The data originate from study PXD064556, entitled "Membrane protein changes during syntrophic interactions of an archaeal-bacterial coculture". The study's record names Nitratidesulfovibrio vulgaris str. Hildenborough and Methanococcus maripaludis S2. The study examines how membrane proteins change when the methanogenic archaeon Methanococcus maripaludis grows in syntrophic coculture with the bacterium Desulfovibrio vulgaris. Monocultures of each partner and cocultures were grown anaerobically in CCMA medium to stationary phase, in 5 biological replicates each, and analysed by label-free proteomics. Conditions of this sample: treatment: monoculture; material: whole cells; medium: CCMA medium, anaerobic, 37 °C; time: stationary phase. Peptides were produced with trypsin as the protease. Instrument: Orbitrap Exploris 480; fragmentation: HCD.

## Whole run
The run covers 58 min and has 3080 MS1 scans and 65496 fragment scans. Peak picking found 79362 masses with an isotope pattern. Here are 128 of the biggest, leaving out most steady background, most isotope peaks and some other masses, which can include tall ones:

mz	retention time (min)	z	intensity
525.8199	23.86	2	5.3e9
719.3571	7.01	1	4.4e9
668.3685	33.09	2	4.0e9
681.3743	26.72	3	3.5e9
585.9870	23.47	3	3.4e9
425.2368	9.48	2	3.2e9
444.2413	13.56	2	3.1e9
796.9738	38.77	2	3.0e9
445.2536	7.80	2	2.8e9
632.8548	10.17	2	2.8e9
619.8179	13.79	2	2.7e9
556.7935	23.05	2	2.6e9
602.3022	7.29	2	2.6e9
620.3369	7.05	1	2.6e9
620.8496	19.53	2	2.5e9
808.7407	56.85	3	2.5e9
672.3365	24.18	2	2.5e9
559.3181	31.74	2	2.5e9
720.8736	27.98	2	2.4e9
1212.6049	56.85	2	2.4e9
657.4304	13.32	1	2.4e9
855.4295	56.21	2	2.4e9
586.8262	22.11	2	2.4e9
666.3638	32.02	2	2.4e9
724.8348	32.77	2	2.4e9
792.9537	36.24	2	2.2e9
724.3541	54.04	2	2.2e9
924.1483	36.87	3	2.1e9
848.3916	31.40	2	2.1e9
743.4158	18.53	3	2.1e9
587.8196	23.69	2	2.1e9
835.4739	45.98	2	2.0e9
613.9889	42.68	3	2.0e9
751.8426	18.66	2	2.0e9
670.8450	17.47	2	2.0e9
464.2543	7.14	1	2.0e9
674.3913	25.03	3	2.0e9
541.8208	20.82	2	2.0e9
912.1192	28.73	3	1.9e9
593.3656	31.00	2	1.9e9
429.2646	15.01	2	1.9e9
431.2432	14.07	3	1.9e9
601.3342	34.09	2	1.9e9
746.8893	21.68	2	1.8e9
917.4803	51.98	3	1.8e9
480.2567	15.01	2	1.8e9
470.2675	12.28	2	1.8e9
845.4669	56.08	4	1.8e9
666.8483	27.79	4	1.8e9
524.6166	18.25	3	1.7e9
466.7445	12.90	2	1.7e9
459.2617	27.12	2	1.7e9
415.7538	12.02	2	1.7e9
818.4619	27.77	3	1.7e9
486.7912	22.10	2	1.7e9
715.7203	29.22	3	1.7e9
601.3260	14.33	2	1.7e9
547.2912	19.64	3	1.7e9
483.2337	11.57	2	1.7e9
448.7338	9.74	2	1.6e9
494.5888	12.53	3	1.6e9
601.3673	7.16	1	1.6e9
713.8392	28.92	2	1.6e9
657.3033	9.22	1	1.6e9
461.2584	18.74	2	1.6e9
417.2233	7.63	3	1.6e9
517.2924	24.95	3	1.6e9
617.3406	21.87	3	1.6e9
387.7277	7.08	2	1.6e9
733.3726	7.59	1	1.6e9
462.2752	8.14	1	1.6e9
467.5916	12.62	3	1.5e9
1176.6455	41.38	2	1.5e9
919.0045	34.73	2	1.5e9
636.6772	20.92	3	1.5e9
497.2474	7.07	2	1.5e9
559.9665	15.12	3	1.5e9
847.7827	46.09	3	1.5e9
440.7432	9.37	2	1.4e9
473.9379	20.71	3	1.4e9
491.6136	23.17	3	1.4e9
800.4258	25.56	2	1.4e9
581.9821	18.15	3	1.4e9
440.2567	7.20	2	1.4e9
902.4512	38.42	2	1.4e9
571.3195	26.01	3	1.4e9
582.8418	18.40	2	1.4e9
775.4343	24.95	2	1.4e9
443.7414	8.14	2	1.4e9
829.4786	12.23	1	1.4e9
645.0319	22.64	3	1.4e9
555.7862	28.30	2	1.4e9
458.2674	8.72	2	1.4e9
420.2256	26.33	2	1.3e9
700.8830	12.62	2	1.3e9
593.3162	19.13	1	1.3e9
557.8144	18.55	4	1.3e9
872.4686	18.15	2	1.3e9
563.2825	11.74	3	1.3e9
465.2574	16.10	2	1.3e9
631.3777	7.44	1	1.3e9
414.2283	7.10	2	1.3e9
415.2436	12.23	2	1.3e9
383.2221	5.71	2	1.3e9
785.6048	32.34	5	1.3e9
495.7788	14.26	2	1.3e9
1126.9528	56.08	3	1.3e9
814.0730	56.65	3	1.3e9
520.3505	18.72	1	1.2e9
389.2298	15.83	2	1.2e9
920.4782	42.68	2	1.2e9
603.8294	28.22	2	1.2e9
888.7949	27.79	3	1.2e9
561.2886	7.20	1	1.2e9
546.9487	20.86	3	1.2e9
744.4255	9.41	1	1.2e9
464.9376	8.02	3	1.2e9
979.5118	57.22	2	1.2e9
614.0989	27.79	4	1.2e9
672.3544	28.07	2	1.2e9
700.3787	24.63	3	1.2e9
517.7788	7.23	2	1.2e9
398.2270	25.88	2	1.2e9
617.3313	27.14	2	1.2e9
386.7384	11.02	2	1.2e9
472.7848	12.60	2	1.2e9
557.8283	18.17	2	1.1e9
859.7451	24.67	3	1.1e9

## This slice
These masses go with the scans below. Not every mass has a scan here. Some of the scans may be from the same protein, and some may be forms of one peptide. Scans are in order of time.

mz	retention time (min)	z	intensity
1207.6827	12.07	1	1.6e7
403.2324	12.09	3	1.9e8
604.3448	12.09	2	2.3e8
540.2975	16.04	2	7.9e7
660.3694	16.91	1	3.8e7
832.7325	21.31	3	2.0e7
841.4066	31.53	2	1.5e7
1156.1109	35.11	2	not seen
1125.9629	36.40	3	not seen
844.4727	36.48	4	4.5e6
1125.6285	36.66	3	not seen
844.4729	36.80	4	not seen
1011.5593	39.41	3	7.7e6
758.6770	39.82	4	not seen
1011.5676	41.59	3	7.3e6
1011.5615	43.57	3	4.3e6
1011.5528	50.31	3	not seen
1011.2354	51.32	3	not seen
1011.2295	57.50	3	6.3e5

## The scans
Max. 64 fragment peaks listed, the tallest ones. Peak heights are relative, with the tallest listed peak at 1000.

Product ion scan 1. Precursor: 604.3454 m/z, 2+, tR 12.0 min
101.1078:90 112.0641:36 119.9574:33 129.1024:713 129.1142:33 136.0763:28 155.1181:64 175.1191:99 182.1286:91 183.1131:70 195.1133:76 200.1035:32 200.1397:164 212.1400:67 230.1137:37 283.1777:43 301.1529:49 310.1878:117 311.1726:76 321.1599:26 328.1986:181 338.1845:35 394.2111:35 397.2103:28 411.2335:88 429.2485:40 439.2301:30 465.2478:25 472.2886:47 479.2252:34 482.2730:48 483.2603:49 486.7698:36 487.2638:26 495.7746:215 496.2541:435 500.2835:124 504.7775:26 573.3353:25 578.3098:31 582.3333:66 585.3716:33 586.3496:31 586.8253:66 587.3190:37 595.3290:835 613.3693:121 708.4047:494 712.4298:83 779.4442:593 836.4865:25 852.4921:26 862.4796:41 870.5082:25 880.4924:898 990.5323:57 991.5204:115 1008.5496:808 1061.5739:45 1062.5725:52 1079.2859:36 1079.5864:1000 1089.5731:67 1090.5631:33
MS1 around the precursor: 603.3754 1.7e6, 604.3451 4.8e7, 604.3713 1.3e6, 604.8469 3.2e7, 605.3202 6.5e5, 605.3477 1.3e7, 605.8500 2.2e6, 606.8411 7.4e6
Ranking:
1. KAQTAIVGTYR (prob. 99%)
Assigned peaks: 175.1191 y1, 338.1845 y2, 439.2301 y3, 496.2541 y4, 595.3290 y5, 708.4047 y6, 779.4442 y7, 880.4924 y8, 1008.5496 y9, 504.7775 y9^2+, 1079.5864 y10, 200.1397 b2, 328.1986 b3, 429.2485 b4, 500.2835 b5, 613.3693 b6, 712.4298 b7, 870.5082 b9, 321.1599 y2-17, 479.2252 y4-17, 862.4796 y8-18, 990.5323 y9-18, 991.5204 y9-17, 495.7746 y9-18^2+, 1061.5739 y10-18, 1062.5725 y10-17, 182.1286 b2-18, 183.1131 b2-17, 310.1878 b3-18, 311.1726 b3-17, 411.2335 b4-18, 482.2730 b5-18, 483.2603 b5-17, 852.4921 b9-18, 101.1078 a1, 472.2886 a5, 585.3716 a6, 200.1035 internal-AQ, 230.1137 internal-QT, 301.1529 internal-AQT, 129.1142 Imm-R, 136.0763 Imm-Y

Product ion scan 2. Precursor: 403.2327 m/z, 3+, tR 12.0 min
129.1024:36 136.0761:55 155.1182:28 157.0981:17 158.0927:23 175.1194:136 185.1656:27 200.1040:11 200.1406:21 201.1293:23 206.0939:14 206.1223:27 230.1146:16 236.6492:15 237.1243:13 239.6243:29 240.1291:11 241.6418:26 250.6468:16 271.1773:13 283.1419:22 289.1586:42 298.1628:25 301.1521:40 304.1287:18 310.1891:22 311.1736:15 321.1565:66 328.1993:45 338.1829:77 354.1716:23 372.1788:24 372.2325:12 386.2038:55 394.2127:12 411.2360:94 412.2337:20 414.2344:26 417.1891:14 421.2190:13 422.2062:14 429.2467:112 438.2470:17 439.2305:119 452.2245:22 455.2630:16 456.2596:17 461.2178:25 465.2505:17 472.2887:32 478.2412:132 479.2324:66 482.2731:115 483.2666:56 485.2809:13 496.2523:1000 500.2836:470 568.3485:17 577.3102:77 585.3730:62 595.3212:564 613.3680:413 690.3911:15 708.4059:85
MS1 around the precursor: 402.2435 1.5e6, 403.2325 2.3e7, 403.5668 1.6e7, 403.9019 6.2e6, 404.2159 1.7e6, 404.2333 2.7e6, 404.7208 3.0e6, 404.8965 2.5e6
The same neutral mass as scan 1, in a different charge state and at about the same time. Recurring here: scan 1's b5, b6, y1, y2, y3, y4, y5 and y6.
Ranking:
1. KAQTAIVGTYR (prob. 99%)
Assigned peaks: 175.1194 y1, 338.1829 y2, 439.2305 y3, 496.2523 y4, 595.3212 y5, 298.1628 y5^2+, 708.4059 y6, 200.1406 b2, 328.1993 b3, 429.2467 b4, 500.2836 b5, 250.6468 b5^2+, 613.3680 b6, 158.0927 y1-17, 321.1565 y2-17, 421.2190 y3-18, 422.2062 y3-17, 478.2412 y4-18, 239.6243 y4-18^2+, 577.3102 y5-18, 289.1586 y5-18^2+, 690.3911 y6-18, 310.1891 b3-18, 311.1736 b3-17, 411.2360 b4-18, 206.1223 b4-18^2+, 482.2731 b5-18, 241.6418 b5-18^2+, 472.2887 a5, 585.3730 a6, 129.1024 internal-VG-28, 157.0981 internal-VG, 200.1040 internal-AQ, 230.1146 internal-QT, 283.1419 internal-AQT-18, 301.1521 internal-AQT, 414.2344 internal-QTAI, 136.0761 Imm-Y

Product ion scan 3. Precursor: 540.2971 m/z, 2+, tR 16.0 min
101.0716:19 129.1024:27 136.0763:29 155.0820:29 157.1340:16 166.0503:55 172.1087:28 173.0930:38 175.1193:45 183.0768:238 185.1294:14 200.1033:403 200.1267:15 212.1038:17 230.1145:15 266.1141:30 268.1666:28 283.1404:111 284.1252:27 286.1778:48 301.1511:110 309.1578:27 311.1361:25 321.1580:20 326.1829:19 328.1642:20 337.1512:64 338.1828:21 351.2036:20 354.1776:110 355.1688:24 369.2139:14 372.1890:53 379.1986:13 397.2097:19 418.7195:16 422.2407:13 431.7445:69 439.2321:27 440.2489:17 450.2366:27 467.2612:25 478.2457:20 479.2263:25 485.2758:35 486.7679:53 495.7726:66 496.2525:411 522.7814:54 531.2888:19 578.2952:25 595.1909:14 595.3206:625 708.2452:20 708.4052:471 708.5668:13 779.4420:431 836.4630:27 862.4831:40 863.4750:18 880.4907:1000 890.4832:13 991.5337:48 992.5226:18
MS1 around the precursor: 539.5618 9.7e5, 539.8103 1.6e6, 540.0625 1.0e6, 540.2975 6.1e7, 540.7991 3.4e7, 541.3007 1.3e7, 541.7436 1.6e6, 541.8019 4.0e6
Against scan 1, this peptide measures about 128.10 Da lighter. Recurring here: scan 1's y1, y2, y3, y4, y5, y6, y7 and y8. Moved by the same mass: scan 1's b3 to 200.1033 (b2 here), b4 to 301.1511 (b3 here), b5 to 372.1890 (b4 here), b6 to 485.2758 (b5 here).
Ranking:
1. AQTAIVGTYR (prob. 99%)
Assigned peaks: 175.1193 y1, 338.1828 y2, 439.2321 y3, 496.2525 y4, 595.3206 y5, 708.4052 y6, 779.4420 y7, 880.4907 y8, 200.1033 b2, 301.1511 b3, 372.1890 b4, 485.2758 b5, 321.1580 y2-17, 478.2457 y4-18, 479.2263 y4-17, 578.2952 y5-17, 862.4831 y8-18, 431.7445 y8-18^2+, 495.7726 y9-18^2+, 183.0768 b2-17, 283.1404 b3-18, 284.1252 b3-17, 354.1776 b4-18, 467.2612 b5-18, 172.1087 a2, 531.2888 parent-18^2+, 155.0820 internal-TA-18, 157.1340 internal-AI-28, 173.0930 internal-TA, 185.1294 internal-AI, 212.1038 internal-QT-18, 230.1145 internal-QT, 268.1666 internal-TAI-18, 286.1778 internal-TAI, 101.0716 Imm-Q, 136.0763 Imm-Y

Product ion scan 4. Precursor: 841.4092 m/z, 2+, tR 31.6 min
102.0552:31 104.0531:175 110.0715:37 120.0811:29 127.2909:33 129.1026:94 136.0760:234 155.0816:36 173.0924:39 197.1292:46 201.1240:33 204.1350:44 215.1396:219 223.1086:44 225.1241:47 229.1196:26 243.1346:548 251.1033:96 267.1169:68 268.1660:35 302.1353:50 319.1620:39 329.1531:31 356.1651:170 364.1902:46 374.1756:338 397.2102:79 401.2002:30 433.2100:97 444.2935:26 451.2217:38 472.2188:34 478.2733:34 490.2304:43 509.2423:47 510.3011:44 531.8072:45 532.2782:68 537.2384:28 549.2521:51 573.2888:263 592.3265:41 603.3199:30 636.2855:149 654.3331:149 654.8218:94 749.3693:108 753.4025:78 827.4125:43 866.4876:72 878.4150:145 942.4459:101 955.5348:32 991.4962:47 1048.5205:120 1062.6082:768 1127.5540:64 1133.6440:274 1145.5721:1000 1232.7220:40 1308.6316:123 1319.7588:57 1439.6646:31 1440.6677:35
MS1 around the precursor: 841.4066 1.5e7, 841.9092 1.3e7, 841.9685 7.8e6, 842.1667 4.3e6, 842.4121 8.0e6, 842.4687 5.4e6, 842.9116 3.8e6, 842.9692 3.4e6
Ranking:
1. ELMYPGIEISTEDGK (prob. 99%)
Assigned peaks: 204.1350 y2, 319.1620 y3, 549.2521 y5, 636.2855 y6, 749.3693 y7, 878.4150 y8, 991.4962 y9, 1048.5205 y10, 1145.5721 y11, 573.2888 y11^2+, 1308.6316 y12, 654.8218 y12^2+, 1439.6646 y13, 243.1346 b2, 374.1756 b3, 537.2384 b4, 129.1026 y1-18, 302.1353 y3-17, 1127.5540 y11-18, 225.1241 b2-18, 356.1651 b3-18, 102.0552 a1, 215.1396 a2, 509.2423 a4, 155.0816 internal-PG, 201.1240 internal-IS, 268.1660 internal-PGI, 397.2102 internal-PGIE, 104.0531 Imm-M, 136.0760 Imm-Y, 1440.6677 y13 13C

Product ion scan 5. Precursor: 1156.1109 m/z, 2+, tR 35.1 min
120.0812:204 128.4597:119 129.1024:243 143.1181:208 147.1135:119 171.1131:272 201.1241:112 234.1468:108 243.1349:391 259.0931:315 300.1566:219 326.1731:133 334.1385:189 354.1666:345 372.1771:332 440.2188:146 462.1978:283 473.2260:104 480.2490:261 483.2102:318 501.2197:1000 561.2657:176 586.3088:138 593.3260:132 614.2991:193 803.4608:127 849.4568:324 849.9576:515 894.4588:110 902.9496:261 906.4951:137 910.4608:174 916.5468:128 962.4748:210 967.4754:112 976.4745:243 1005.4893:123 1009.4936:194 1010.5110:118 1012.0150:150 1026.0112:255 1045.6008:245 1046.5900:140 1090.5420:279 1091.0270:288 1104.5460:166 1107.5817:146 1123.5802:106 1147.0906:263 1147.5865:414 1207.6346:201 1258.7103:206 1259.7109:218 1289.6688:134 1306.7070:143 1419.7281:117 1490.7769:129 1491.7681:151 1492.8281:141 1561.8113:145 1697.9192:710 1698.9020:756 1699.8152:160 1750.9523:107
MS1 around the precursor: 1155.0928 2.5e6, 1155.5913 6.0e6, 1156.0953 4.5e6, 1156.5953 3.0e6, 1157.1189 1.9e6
Ranking:
1. EEIEIPENVNVEINGSTVVVK (prob. 90%)
Assigned peaks: 147.1135 y1, 803.4608 y8, 916.5468 y9, 1045.6008 y10, 1258.7103 y12, 1697.9192 y16, 849.4568 y16^2+, 259.0931 b2, 372.1771 b3, 501.2197 b4, 614.2991 b5, 129.1024 y1-18, 354.1666 b3-18, 483.2102 b4-18, 473.2260 a4, 586.3088 a5, 1147.0906 parent-18^2+, 1147.5865 parent-17^2+, 849.9576 y16^2+ 13C, 1259.7109 y12 13C

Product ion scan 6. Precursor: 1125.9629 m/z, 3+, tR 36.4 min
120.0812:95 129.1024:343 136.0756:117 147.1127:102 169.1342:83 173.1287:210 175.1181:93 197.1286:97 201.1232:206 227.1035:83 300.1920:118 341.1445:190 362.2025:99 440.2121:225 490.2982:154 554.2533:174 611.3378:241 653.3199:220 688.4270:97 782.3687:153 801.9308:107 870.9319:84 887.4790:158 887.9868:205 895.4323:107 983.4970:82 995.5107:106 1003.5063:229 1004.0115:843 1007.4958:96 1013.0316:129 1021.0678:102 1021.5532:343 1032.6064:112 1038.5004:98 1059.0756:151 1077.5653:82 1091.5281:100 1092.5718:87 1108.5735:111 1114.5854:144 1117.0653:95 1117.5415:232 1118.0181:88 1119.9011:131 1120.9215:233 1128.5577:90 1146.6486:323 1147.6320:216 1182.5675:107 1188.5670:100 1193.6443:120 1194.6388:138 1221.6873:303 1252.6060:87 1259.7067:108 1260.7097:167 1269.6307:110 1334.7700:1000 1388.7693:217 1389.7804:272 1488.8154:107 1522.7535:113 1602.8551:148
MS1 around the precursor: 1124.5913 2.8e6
Ranking:
1. PVAALIREEIEIPENVNVEIN(deam)GSTVVVKSGAK (prob. 80%)
2. PVAALIREEIEIPENVNVEINGSTVVVKSGAK isolated at M+1 (prob. 5%)
A deamidated peptide is hard to tell from a heavier isotope of the unmodified one.
Assigned peaks (top candidate): 147.1127 y1, 362.2025 y4, 490.2982 y5, 688.4270 y7, 1032.6064 y11, 1147.6320 y12, 1260.7097 y13, 1389.7804 y14, 1488.8154 y15, 1602.8551 y16, 801.9308 y16^2+, 1021.5532 y20^2+, 197.1286 b2, 1221.6873 b11, 611.3378 b11^2+, 1334.7700 b12, 887.4790 b16^2+, 129.1024 y1-18, 201.1232 y2-17, 1013.0316 y20-17^2+, 169.1342 a2, 300.1920 internal-TVV, 341.1445 internal-PEN, 440.2121 internal-PENV, 554.2533 internal-PENVN, 887.9868 b16^2+ 13C

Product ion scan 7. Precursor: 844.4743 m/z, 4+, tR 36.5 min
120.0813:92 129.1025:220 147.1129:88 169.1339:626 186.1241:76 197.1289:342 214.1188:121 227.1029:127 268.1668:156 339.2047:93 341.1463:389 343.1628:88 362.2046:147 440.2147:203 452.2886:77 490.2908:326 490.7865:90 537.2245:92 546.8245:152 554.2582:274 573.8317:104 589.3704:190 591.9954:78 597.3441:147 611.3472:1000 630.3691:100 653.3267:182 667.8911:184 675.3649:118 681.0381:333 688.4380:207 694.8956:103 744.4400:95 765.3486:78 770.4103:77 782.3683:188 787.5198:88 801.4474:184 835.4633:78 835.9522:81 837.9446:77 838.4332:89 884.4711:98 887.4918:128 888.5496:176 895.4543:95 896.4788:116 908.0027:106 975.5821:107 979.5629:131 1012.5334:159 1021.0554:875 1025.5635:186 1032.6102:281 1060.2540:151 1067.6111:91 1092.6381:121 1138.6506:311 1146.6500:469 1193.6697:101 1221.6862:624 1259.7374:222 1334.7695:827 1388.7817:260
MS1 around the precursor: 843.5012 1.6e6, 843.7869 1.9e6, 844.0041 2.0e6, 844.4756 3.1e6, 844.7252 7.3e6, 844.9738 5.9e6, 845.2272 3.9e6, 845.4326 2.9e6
Ranking:
1. PVAALIREEIEIPENVNVEINGSTVVVKSGAK (prob. 99%)
Assigned peaks: 147.1129 y1, 362.2046 y4, 589.3704 y6, 688.4380 y7, 888.5496 y9, 975.5821 y10, 1032.6102 y11, 1146.6500 y12, 573.8317 y12^2+, 1259.7374 y13, 630.3691 y13^2+, 1388.7817 y14, 694.8956 y14^2+, 801.4474 y16^2+, 908.0027 y18^2+, 1021.0554 y20^2+, 681.0381 y20^3+, 1060.2540 y30^3+, 197.1289 b2, 268.1668 b3, 339.2047 b4, 452.2886 b5, 979.5629 b9, 1092.6381 b10, 546.8245 b10^2+, 1221.6862 b11, 611.3472 b11^2+, 1334.7695 b12, 667.8911 b12^2+, 887.4918 b16^2+, 129.1025 y1-18, 1012.5334 y20-17^2+, 169.1339 a2, 186.1241 internal-NV-28, 214.1188 internal-NV, 227.1029 internal-PE, 341.1463 internal-PEN, 343.1628 internal-ENV, 440.2147 internal-PENV, 554.2582 internal-PENVN, 653.3267 internal-PENVNV

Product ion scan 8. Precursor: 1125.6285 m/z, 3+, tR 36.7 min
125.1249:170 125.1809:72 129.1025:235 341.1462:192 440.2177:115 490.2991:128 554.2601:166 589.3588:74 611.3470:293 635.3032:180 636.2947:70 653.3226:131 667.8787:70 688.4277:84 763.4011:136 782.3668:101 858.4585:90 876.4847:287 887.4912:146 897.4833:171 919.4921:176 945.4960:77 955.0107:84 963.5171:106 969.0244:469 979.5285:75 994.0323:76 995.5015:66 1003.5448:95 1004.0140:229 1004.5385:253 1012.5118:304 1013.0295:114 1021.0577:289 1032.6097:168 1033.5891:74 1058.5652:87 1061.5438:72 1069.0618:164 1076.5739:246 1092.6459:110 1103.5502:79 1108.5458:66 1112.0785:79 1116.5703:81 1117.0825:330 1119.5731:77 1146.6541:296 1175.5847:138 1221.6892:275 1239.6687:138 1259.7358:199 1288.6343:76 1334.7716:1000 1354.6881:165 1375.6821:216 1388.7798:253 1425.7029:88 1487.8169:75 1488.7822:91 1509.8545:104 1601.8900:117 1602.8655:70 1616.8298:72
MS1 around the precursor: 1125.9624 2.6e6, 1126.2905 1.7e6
The same neutral mass as scan 7, in a different charge state and at about the same time. Shared peaks include scan 7's b12, b16^2+, y7, y11, y12, y13, y14 and y20^2+.
Ranking:
1. PVAALIREEIEIPENVNVEINGSTVVVKSGAK (prob. 90%)
Assigned peaks: 490.2991 y5, 688.4277 y7, 1032.6097 y11, 1146.6541 y12, 1259.7358 y13, 1388.7798 y14, 1601.8900 y16, 1021.0577 y20^2+, 1092.6459 b10, 1221.6892 b11, 611.3470 b11^2+, 1334.7716 b12, 887.4912 b16^2+, 1058.5652 b19^2+, 129.1025 y1-18, 963.5171 y19-18^2+, 341.1462 internal-PEN, 440.2177 internal-PENV, 554.2601 internal-PENVN, 653.3226 internal-PENVNV

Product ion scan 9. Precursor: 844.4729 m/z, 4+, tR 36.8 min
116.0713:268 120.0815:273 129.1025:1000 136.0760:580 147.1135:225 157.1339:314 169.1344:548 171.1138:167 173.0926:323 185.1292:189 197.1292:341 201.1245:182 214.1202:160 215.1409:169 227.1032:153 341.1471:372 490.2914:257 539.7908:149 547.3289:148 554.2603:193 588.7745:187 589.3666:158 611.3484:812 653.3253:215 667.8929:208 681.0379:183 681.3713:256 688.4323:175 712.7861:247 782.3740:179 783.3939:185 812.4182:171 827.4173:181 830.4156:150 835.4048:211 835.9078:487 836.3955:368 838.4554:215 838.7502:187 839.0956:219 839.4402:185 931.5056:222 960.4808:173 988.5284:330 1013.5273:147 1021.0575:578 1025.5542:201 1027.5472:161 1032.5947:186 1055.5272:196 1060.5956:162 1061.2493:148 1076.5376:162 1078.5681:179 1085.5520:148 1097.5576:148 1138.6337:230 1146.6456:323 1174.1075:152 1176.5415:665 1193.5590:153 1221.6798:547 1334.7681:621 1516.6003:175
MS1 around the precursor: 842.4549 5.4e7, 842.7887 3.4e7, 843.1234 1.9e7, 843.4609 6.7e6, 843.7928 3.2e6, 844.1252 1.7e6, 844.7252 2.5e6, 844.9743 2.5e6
The same neutral mass as scan 8, at another charge and at about the same time. The peaks in common include scan 8's b11, b11^2+, b12, y5, y7, y11, y12 and y20^2+.
Ranking:
1. PVAALIREEIEIPENVNVEINGSTVVVKSGAK (prob. 90%)
Assigned peaks: 147.1135 y1, 490.2914 y5, 589.3666 y6, 688.4323 y7, 1032.5947 y11, 1146.6456 y12, 1021.0575 y20^2+, 681.0379 y20^3+, 197.1292 b2, 1221.6798 b11, 611.3484 b11^2+, 1334.7681 b12, 667.8929 b12^2+, 129.1025 y1-18, 201.1245 y2-17, 173.0926 y4-17^2+, 169.1344 a2, 341.1471 internal-PEN, 554.2603 internal-PENVN, 653.3253 internal-PENVNV, 681.3713 y20^3+ 13C

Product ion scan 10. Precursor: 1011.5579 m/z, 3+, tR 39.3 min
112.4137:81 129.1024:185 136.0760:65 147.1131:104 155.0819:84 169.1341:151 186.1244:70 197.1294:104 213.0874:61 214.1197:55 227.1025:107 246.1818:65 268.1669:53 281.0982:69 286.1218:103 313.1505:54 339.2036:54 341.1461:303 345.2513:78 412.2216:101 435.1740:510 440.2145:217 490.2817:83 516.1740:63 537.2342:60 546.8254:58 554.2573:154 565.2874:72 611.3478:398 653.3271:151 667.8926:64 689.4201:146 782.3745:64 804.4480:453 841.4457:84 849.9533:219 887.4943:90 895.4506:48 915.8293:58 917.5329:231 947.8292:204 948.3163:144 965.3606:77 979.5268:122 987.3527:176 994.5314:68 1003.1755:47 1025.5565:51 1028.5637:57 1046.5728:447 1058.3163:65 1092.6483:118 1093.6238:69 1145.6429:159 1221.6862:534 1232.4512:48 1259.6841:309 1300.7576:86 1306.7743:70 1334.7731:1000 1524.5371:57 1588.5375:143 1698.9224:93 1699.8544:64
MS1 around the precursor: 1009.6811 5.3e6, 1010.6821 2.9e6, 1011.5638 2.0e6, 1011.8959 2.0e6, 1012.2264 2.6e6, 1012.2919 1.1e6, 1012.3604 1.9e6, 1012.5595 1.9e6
Relative to scan 9, the neutral mass is about 342.21 Da lighter. Recurring here: scan 9's b2, b11, b11^2+, b12, b12^2+ and y1. Moved by the same mass, divided by the ion's charge: scan 9's y12 to 804.4480 (y8 here), y20^2+ to 849.9533 (y16^2+ here).
Ranking:
1. PVAALIREEIEIPENVNVEIN(deam)GSTVVVK (prob. 99%)
Assigned peaks: 147.1131 y1, 246.1818 y2, 345.2513 y3, 689.4201 y7, 804.4480 y8, 917.5329 y9, 1046.5728 y10, 1145.6429 y11, 1259.6841 y12, 849.9533 y16^2+, 197.1294 b2, 268.1669 b3, 339.2036 b4, 490.2817 b9^2+, 1092.6483 b10, 546.8254 b10^2+, 1221.6862 b11, 611.3478 b11^2+, 1334.7731 b12, 667.8926 b12^2+, 887.4943 b16^2+, 129.1024 y1-18, 1028.5637 y10-18, 841.4457 y16-17^2+, 169.1341 a2, 1306.7743 a12, 186.1244 internal-NV-28, 214.1197 internal-NV, 227.1025 internal-PE, 341.1461 internal-PEN, 440.2145 internal-PENV, 554.2573 internal-PENVN, 653.3271 internal-PENVNV

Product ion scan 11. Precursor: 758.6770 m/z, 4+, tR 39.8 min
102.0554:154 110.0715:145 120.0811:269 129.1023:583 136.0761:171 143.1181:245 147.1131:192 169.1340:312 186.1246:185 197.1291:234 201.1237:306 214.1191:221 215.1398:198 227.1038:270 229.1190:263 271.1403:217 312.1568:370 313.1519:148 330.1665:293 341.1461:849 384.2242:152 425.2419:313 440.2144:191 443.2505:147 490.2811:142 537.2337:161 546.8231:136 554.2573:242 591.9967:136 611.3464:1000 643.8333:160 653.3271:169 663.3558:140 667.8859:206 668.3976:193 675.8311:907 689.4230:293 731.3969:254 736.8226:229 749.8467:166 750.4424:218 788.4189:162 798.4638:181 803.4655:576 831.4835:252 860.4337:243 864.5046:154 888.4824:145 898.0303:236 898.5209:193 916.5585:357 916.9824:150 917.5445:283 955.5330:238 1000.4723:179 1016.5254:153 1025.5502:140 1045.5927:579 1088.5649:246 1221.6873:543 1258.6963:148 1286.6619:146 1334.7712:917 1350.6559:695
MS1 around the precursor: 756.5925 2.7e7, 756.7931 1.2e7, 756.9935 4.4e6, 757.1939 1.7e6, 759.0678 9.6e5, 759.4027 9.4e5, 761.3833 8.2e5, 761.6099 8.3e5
Relative to scan 10, this peptide measures about 0.97 Da lighter. The peaks in common include that scan's b9^2+, b10^2+, b11, b11^2+, b12, b12^2+, y1 and y7. Moved by the same mass: that scan's y8 to 803.4655, y9 to 916.5585, y10 to 1045.5927, y12 to 1258.6963.
Ranking:
1. PVAALIREEIEIPENVNVEINGSTVVVK (prob. 90%)
Assigned peaks: 147.1131 y1, 689.4230 y7, 803.4655 y8, 916.5585 y9, 1045.5927 y10, 1258.6963 y12, 197.1291 b2, 490.2811 b9^2+, 546.8231 b10^2+, 1221.6873 b11, 611.3464 b11^2+, 1334.7712 b12, 667.8859 b12^2+, 129.1023 y1-18, 169.1340 a2, 341.1461 internal-PEN, 440.2144 internal-PENV, 554.2573 internal-PENVN, 653.3271 internal-PENVNV, 102.0554 Imm-E

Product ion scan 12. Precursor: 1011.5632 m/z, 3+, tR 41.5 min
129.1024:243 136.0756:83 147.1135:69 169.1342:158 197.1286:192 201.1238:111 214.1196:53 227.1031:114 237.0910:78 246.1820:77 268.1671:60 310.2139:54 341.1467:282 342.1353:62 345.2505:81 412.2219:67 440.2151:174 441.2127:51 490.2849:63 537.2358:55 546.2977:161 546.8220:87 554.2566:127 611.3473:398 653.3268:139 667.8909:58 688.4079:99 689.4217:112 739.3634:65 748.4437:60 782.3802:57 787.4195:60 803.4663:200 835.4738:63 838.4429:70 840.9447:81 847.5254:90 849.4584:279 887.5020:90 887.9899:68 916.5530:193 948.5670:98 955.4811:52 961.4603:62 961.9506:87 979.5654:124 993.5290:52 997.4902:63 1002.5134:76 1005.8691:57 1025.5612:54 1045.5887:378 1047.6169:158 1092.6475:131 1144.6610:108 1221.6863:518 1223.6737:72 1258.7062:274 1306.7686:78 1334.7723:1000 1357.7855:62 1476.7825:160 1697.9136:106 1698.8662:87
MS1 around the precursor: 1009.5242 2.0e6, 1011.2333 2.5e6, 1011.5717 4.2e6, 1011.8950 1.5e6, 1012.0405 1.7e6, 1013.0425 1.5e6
Ranking:
1. PVAALIREEIEIPENVNVEINGSTVVVK isolated at M+1 (prob. 90%)
Assigned peaks: 147.1135 y1, 246.1820 y2, 345.2505 y3, 689.4217 y7, 803.4663 y8, 916.5530 y9, 1045.5887 y10, 1144.6610 y11, 1258.7062 y12, 1357.7855 y13, 1697.9136 y16, 849.4584 y16^2+, 197.1286 b2, 268.1671 b3, 979.5654 b9, 490.2849 b9^2+, 1092.6475 b10, 546.8220 b10^2+, 1221.6863 b11, 611.3473 b11^2+, 1334.7723 b12, 667.8909 b12^2+, 887.5020 b16^2+, 129.1024 y1-18, 840.9447 y16-17^2+, 169.1342 a2, 201.1238 internal-TV, 214.1196 internal-NV, 227.1031 internal-PE, 341.1467 internal-PEN, 440.2151 internal-PENV, 554.2566 internal-PENVN, 653.3268 internal-PENVNV

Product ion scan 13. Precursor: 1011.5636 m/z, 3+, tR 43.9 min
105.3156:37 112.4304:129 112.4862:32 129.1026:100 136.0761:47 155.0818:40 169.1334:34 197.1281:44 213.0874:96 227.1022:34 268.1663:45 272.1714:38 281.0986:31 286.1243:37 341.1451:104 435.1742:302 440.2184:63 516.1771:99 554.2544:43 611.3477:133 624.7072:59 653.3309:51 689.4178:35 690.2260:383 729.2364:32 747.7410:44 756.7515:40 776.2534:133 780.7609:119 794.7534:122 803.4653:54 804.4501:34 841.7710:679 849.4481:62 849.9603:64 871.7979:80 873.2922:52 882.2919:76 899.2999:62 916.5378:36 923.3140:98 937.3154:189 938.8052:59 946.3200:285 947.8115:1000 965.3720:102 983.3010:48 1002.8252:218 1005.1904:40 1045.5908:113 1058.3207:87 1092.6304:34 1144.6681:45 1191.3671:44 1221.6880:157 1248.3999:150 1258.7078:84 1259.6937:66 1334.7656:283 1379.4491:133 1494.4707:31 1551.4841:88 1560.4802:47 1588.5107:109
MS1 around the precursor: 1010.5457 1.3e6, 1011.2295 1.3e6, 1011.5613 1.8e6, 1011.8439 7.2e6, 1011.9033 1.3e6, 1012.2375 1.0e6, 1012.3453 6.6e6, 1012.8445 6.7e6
Ranking:
1. PVAALIREEIEIPENVNVEINGSTVVVK isolated at M+1 (prob. 60%)
2. PVAALIREEIEIPEN(deam)VNVEINGSTVVVK (prob. 15%)
3. PVAALIREEIEIPENVN(deam)VEINGSTVVVK (prob. 15%)
Assigned peaks (top candidate): 689.4178 y7, 803.4653 y8, 916.5378 y9, 1045.5908 y10, 1144.6681 y11, 1258.7078 y12, 849.4481 y16^2+, 197.1281 b2, 268.1663 b3, 1092.6304 b10, 1221.6880 b11, 611.3477 b11^2+, 1334.7656 b12, 129.1026 y1-18, 169.1334 a2

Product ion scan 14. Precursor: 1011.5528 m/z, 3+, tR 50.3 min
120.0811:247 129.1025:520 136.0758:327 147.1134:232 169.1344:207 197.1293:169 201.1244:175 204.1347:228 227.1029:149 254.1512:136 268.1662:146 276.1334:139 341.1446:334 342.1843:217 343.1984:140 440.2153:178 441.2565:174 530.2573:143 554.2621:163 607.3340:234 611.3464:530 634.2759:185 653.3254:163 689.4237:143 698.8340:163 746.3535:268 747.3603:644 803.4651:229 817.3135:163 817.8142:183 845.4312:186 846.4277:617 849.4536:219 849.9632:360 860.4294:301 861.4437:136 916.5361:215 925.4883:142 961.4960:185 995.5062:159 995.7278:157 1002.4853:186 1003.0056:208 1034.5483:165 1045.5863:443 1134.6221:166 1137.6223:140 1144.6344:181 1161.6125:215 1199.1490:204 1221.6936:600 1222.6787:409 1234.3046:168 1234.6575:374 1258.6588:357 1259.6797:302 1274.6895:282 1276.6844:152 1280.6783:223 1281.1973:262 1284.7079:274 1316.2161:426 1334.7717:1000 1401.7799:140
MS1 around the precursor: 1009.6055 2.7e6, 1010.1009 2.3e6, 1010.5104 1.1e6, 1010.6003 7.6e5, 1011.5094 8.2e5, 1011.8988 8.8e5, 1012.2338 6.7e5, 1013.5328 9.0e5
Same precursor as scan 10, but 11 min later. A modification may sit on another residue here, which would move the fragments between the two sites. Recurring here: scan 10's b3, b11, b11^2+, b12, y1, y7, y12 and y16^2+.
Ranking:
1. PVAALIREEIEIPENVN(deam)VEINGSTVVVK (prob. 75%)
2. PVAALIREEIEIPEN(deam)VNVEINGSTVVVK (prob. 10%)
The fragments leave the site open.
Assigned peaks (top candidate): 147.1134 y1, 689.4237 y7, 803.4651 y8, 916.5361 y9, 1045.5863 y10, 1144.6344 y11, 1259.6797 y12, 849.9632 y16^2+, 1234.6575 y22^2+, 197.1293 b2, 268.1662 b3, 1221.6936 b11, 611.3464 b11^2+, 1334.7717 b12, 129.1025 y1-18, 169.1344 a2, 341.1446 internal-PEN, 440.2153 internal-PENV

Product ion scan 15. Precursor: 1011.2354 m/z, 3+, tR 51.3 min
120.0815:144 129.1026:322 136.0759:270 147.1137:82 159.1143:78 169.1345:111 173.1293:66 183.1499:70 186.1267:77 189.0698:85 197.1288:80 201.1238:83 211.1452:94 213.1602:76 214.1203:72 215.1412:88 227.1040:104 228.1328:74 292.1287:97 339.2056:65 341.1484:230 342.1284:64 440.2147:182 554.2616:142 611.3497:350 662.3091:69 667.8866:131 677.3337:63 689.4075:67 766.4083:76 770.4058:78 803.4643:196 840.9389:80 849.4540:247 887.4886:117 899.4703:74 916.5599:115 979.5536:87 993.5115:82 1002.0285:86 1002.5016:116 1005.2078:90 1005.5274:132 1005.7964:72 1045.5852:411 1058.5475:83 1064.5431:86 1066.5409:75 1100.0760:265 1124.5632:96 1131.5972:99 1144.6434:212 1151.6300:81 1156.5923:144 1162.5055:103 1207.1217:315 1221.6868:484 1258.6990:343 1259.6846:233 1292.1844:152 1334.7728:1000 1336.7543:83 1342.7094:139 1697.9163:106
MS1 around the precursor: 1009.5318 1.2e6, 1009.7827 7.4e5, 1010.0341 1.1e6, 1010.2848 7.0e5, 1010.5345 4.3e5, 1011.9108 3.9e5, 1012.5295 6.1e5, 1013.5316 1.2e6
Same neutral mass as scan 11, in a different charge state, but 11 min later. Shared peaks include scan 11's b12, b12^2+, y1, y7, y8, y9, y10 and y12.
Ranking:
1. PVAALIREEIEIPENVNVEINGSTVVVK (prob. 90%)
Assigned peaks: 147.1137 y1, 173.1293 y3^2+, 689.4075 y7, 803.4643 y8, 916.5599 y9, 1045.5852 y10, 1144.6434 y11, 1258.6990 y12, 1697.9163 y16, 849.4540 y16^2+, 197.1288 b2, 339.2056 b4, 979.5536 b9, 1221.6868 b11, 611.3497 b11^2+, 1334.7728 b12, 667.8866 b12^2+, 887.4886 b16^2+, 1058.5475 b19^2+, 129.1026 y1-18, 840.9389 y16-17^2+, 169.1345 a2, 1005.2078 parent-18^3+, 183.1499 internal-IP-28, 201.1238 internal-TV, 211.1452 internal-IP, 214.1203 internal-NV, 227.1040 internal-PE, 228.1328 internal-IN, 341.1484 internal-PEN, 440.2147 internal-PENV, 554.2616 internal-PENVN

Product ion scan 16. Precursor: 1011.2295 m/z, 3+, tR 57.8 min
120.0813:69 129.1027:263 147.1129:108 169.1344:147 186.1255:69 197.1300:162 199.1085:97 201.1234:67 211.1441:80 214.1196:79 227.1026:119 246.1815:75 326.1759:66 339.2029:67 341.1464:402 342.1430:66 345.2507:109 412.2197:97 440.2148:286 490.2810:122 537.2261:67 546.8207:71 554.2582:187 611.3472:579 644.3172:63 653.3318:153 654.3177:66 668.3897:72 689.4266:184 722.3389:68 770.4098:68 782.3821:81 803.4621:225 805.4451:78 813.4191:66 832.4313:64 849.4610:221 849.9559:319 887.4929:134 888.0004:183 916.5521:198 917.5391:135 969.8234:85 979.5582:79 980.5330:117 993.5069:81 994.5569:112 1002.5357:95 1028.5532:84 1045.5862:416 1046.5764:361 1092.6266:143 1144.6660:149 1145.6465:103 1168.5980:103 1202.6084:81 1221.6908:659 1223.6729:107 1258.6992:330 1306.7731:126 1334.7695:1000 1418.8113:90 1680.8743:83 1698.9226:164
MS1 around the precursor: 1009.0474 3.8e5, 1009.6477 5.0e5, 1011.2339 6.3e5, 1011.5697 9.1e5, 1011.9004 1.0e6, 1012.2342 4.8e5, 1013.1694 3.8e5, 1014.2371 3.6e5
The same neutral mass as scan 11, at another charge, but 18 min later. The peaks in common include that scan's b11^2+, b12, y1, y7, y8, y9, y10 and y12.
Ranking:
1. PVAALIREEIEIPENVNVEINGSTVVVK (prob. 99%)
Assigned peaks: 147.1129 y1, 246.1815 y2, 345.2507 y3, 689.4266 y7, 803.4621 y8, 916.5521 y9, 1045.5862 y10, 1144.6660 y11, 1258.6992 y12, 849.4610 y16^2+, 197.1300 b2, 339.2029 b4, 979.5582 b9, 490.2810 b9^2+, 1092.6266 b10, 546.8207 b10^2+, 1221.6908 b11, 611.3472 b11^2+, 1334.7695 b12, 887.4929 b16^2+, 129.1027 y1-18, 1028.5532 y10-17, 1680.8743 y16-17, 169.1344 a2, 1306.7731 a12, 186.1255 internal-NV-28, 199.1085 internal-PE-28, 201.1234 internal-TV, 211.1441 internal-IP, 214.1196 internal-NV, 227.1026 internal-PE, 341.1464 internal-PEN, 440.2148 internal-PENV, 554.2582 internal-PENVN, 849.9559 y16^2+ 13C, 888.0004 b16^2+ 13C

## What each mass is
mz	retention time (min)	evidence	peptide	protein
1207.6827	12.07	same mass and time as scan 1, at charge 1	KAQTAIVGTYR	rpl6
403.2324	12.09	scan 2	KAQTAIVGTYR	rpl6
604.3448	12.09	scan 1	KAQTAIVGTYR	rpl6
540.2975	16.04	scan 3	AQTAIVGTYR	rpl6
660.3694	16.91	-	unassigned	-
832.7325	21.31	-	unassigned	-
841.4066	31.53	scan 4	ELMYPGIEISTEDGK	rpl6
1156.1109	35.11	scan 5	EEIEIPENVNVEINGSTVVVK	rpl6
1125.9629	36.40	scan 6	PVAALIREEIEIPENVNVEIN(deam)GSTVVVKSGAK (uncertain)	rpl6
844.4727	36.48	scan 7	PVAALIREEIEIPENVNVEINGSTVVVKSGAK	rpl6
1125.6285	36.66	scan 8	PVAALIREEIEIPENVNVEINGSTVVVKSGAK	rpl6
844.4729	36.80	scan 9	PVAALIREEIEIPENVNVEINGSTVVVKSGAK	rpl6
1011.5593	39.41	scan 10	PVAALIREEIEIPENVNVEIN(deam)GSTVVVK	rpl6
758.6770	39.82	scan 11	PVAALIREEIEIPENVNVEINGSTVVVK	rpl6
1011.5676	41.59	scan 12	PVAALIREEIEIPENVNVEINGSTVVVK isolated at M+1	rpl6
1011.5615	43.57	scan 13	PVAALIREEIEIPENVNVEINGSTVVVK isolated at M+1 (modification uncertain)	rpl6
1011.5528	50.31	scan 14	PVAALIREEIEIPENVN(deam)VEINGSTVVVK (site uncertain)	rpl6
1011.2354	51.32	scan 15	PVAALIREEIEIPENVNVEINGSTVVVK	rpl6
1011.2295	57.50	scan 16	PVAALIREEIEIPENVNVEINGSTVVVK	rpl6

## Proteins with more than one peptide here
- Scans 1, 2, 3, 4, 5, 6, 7, 8, 9, 10, 11, 12, 13, 14, 15 and 16: 6 peptides of Large ribosomal subunit protein uL6 (rpl6, Q6LXD7). These scans cover residues 2-33, 38-52 and 62-72 of its 182 residues.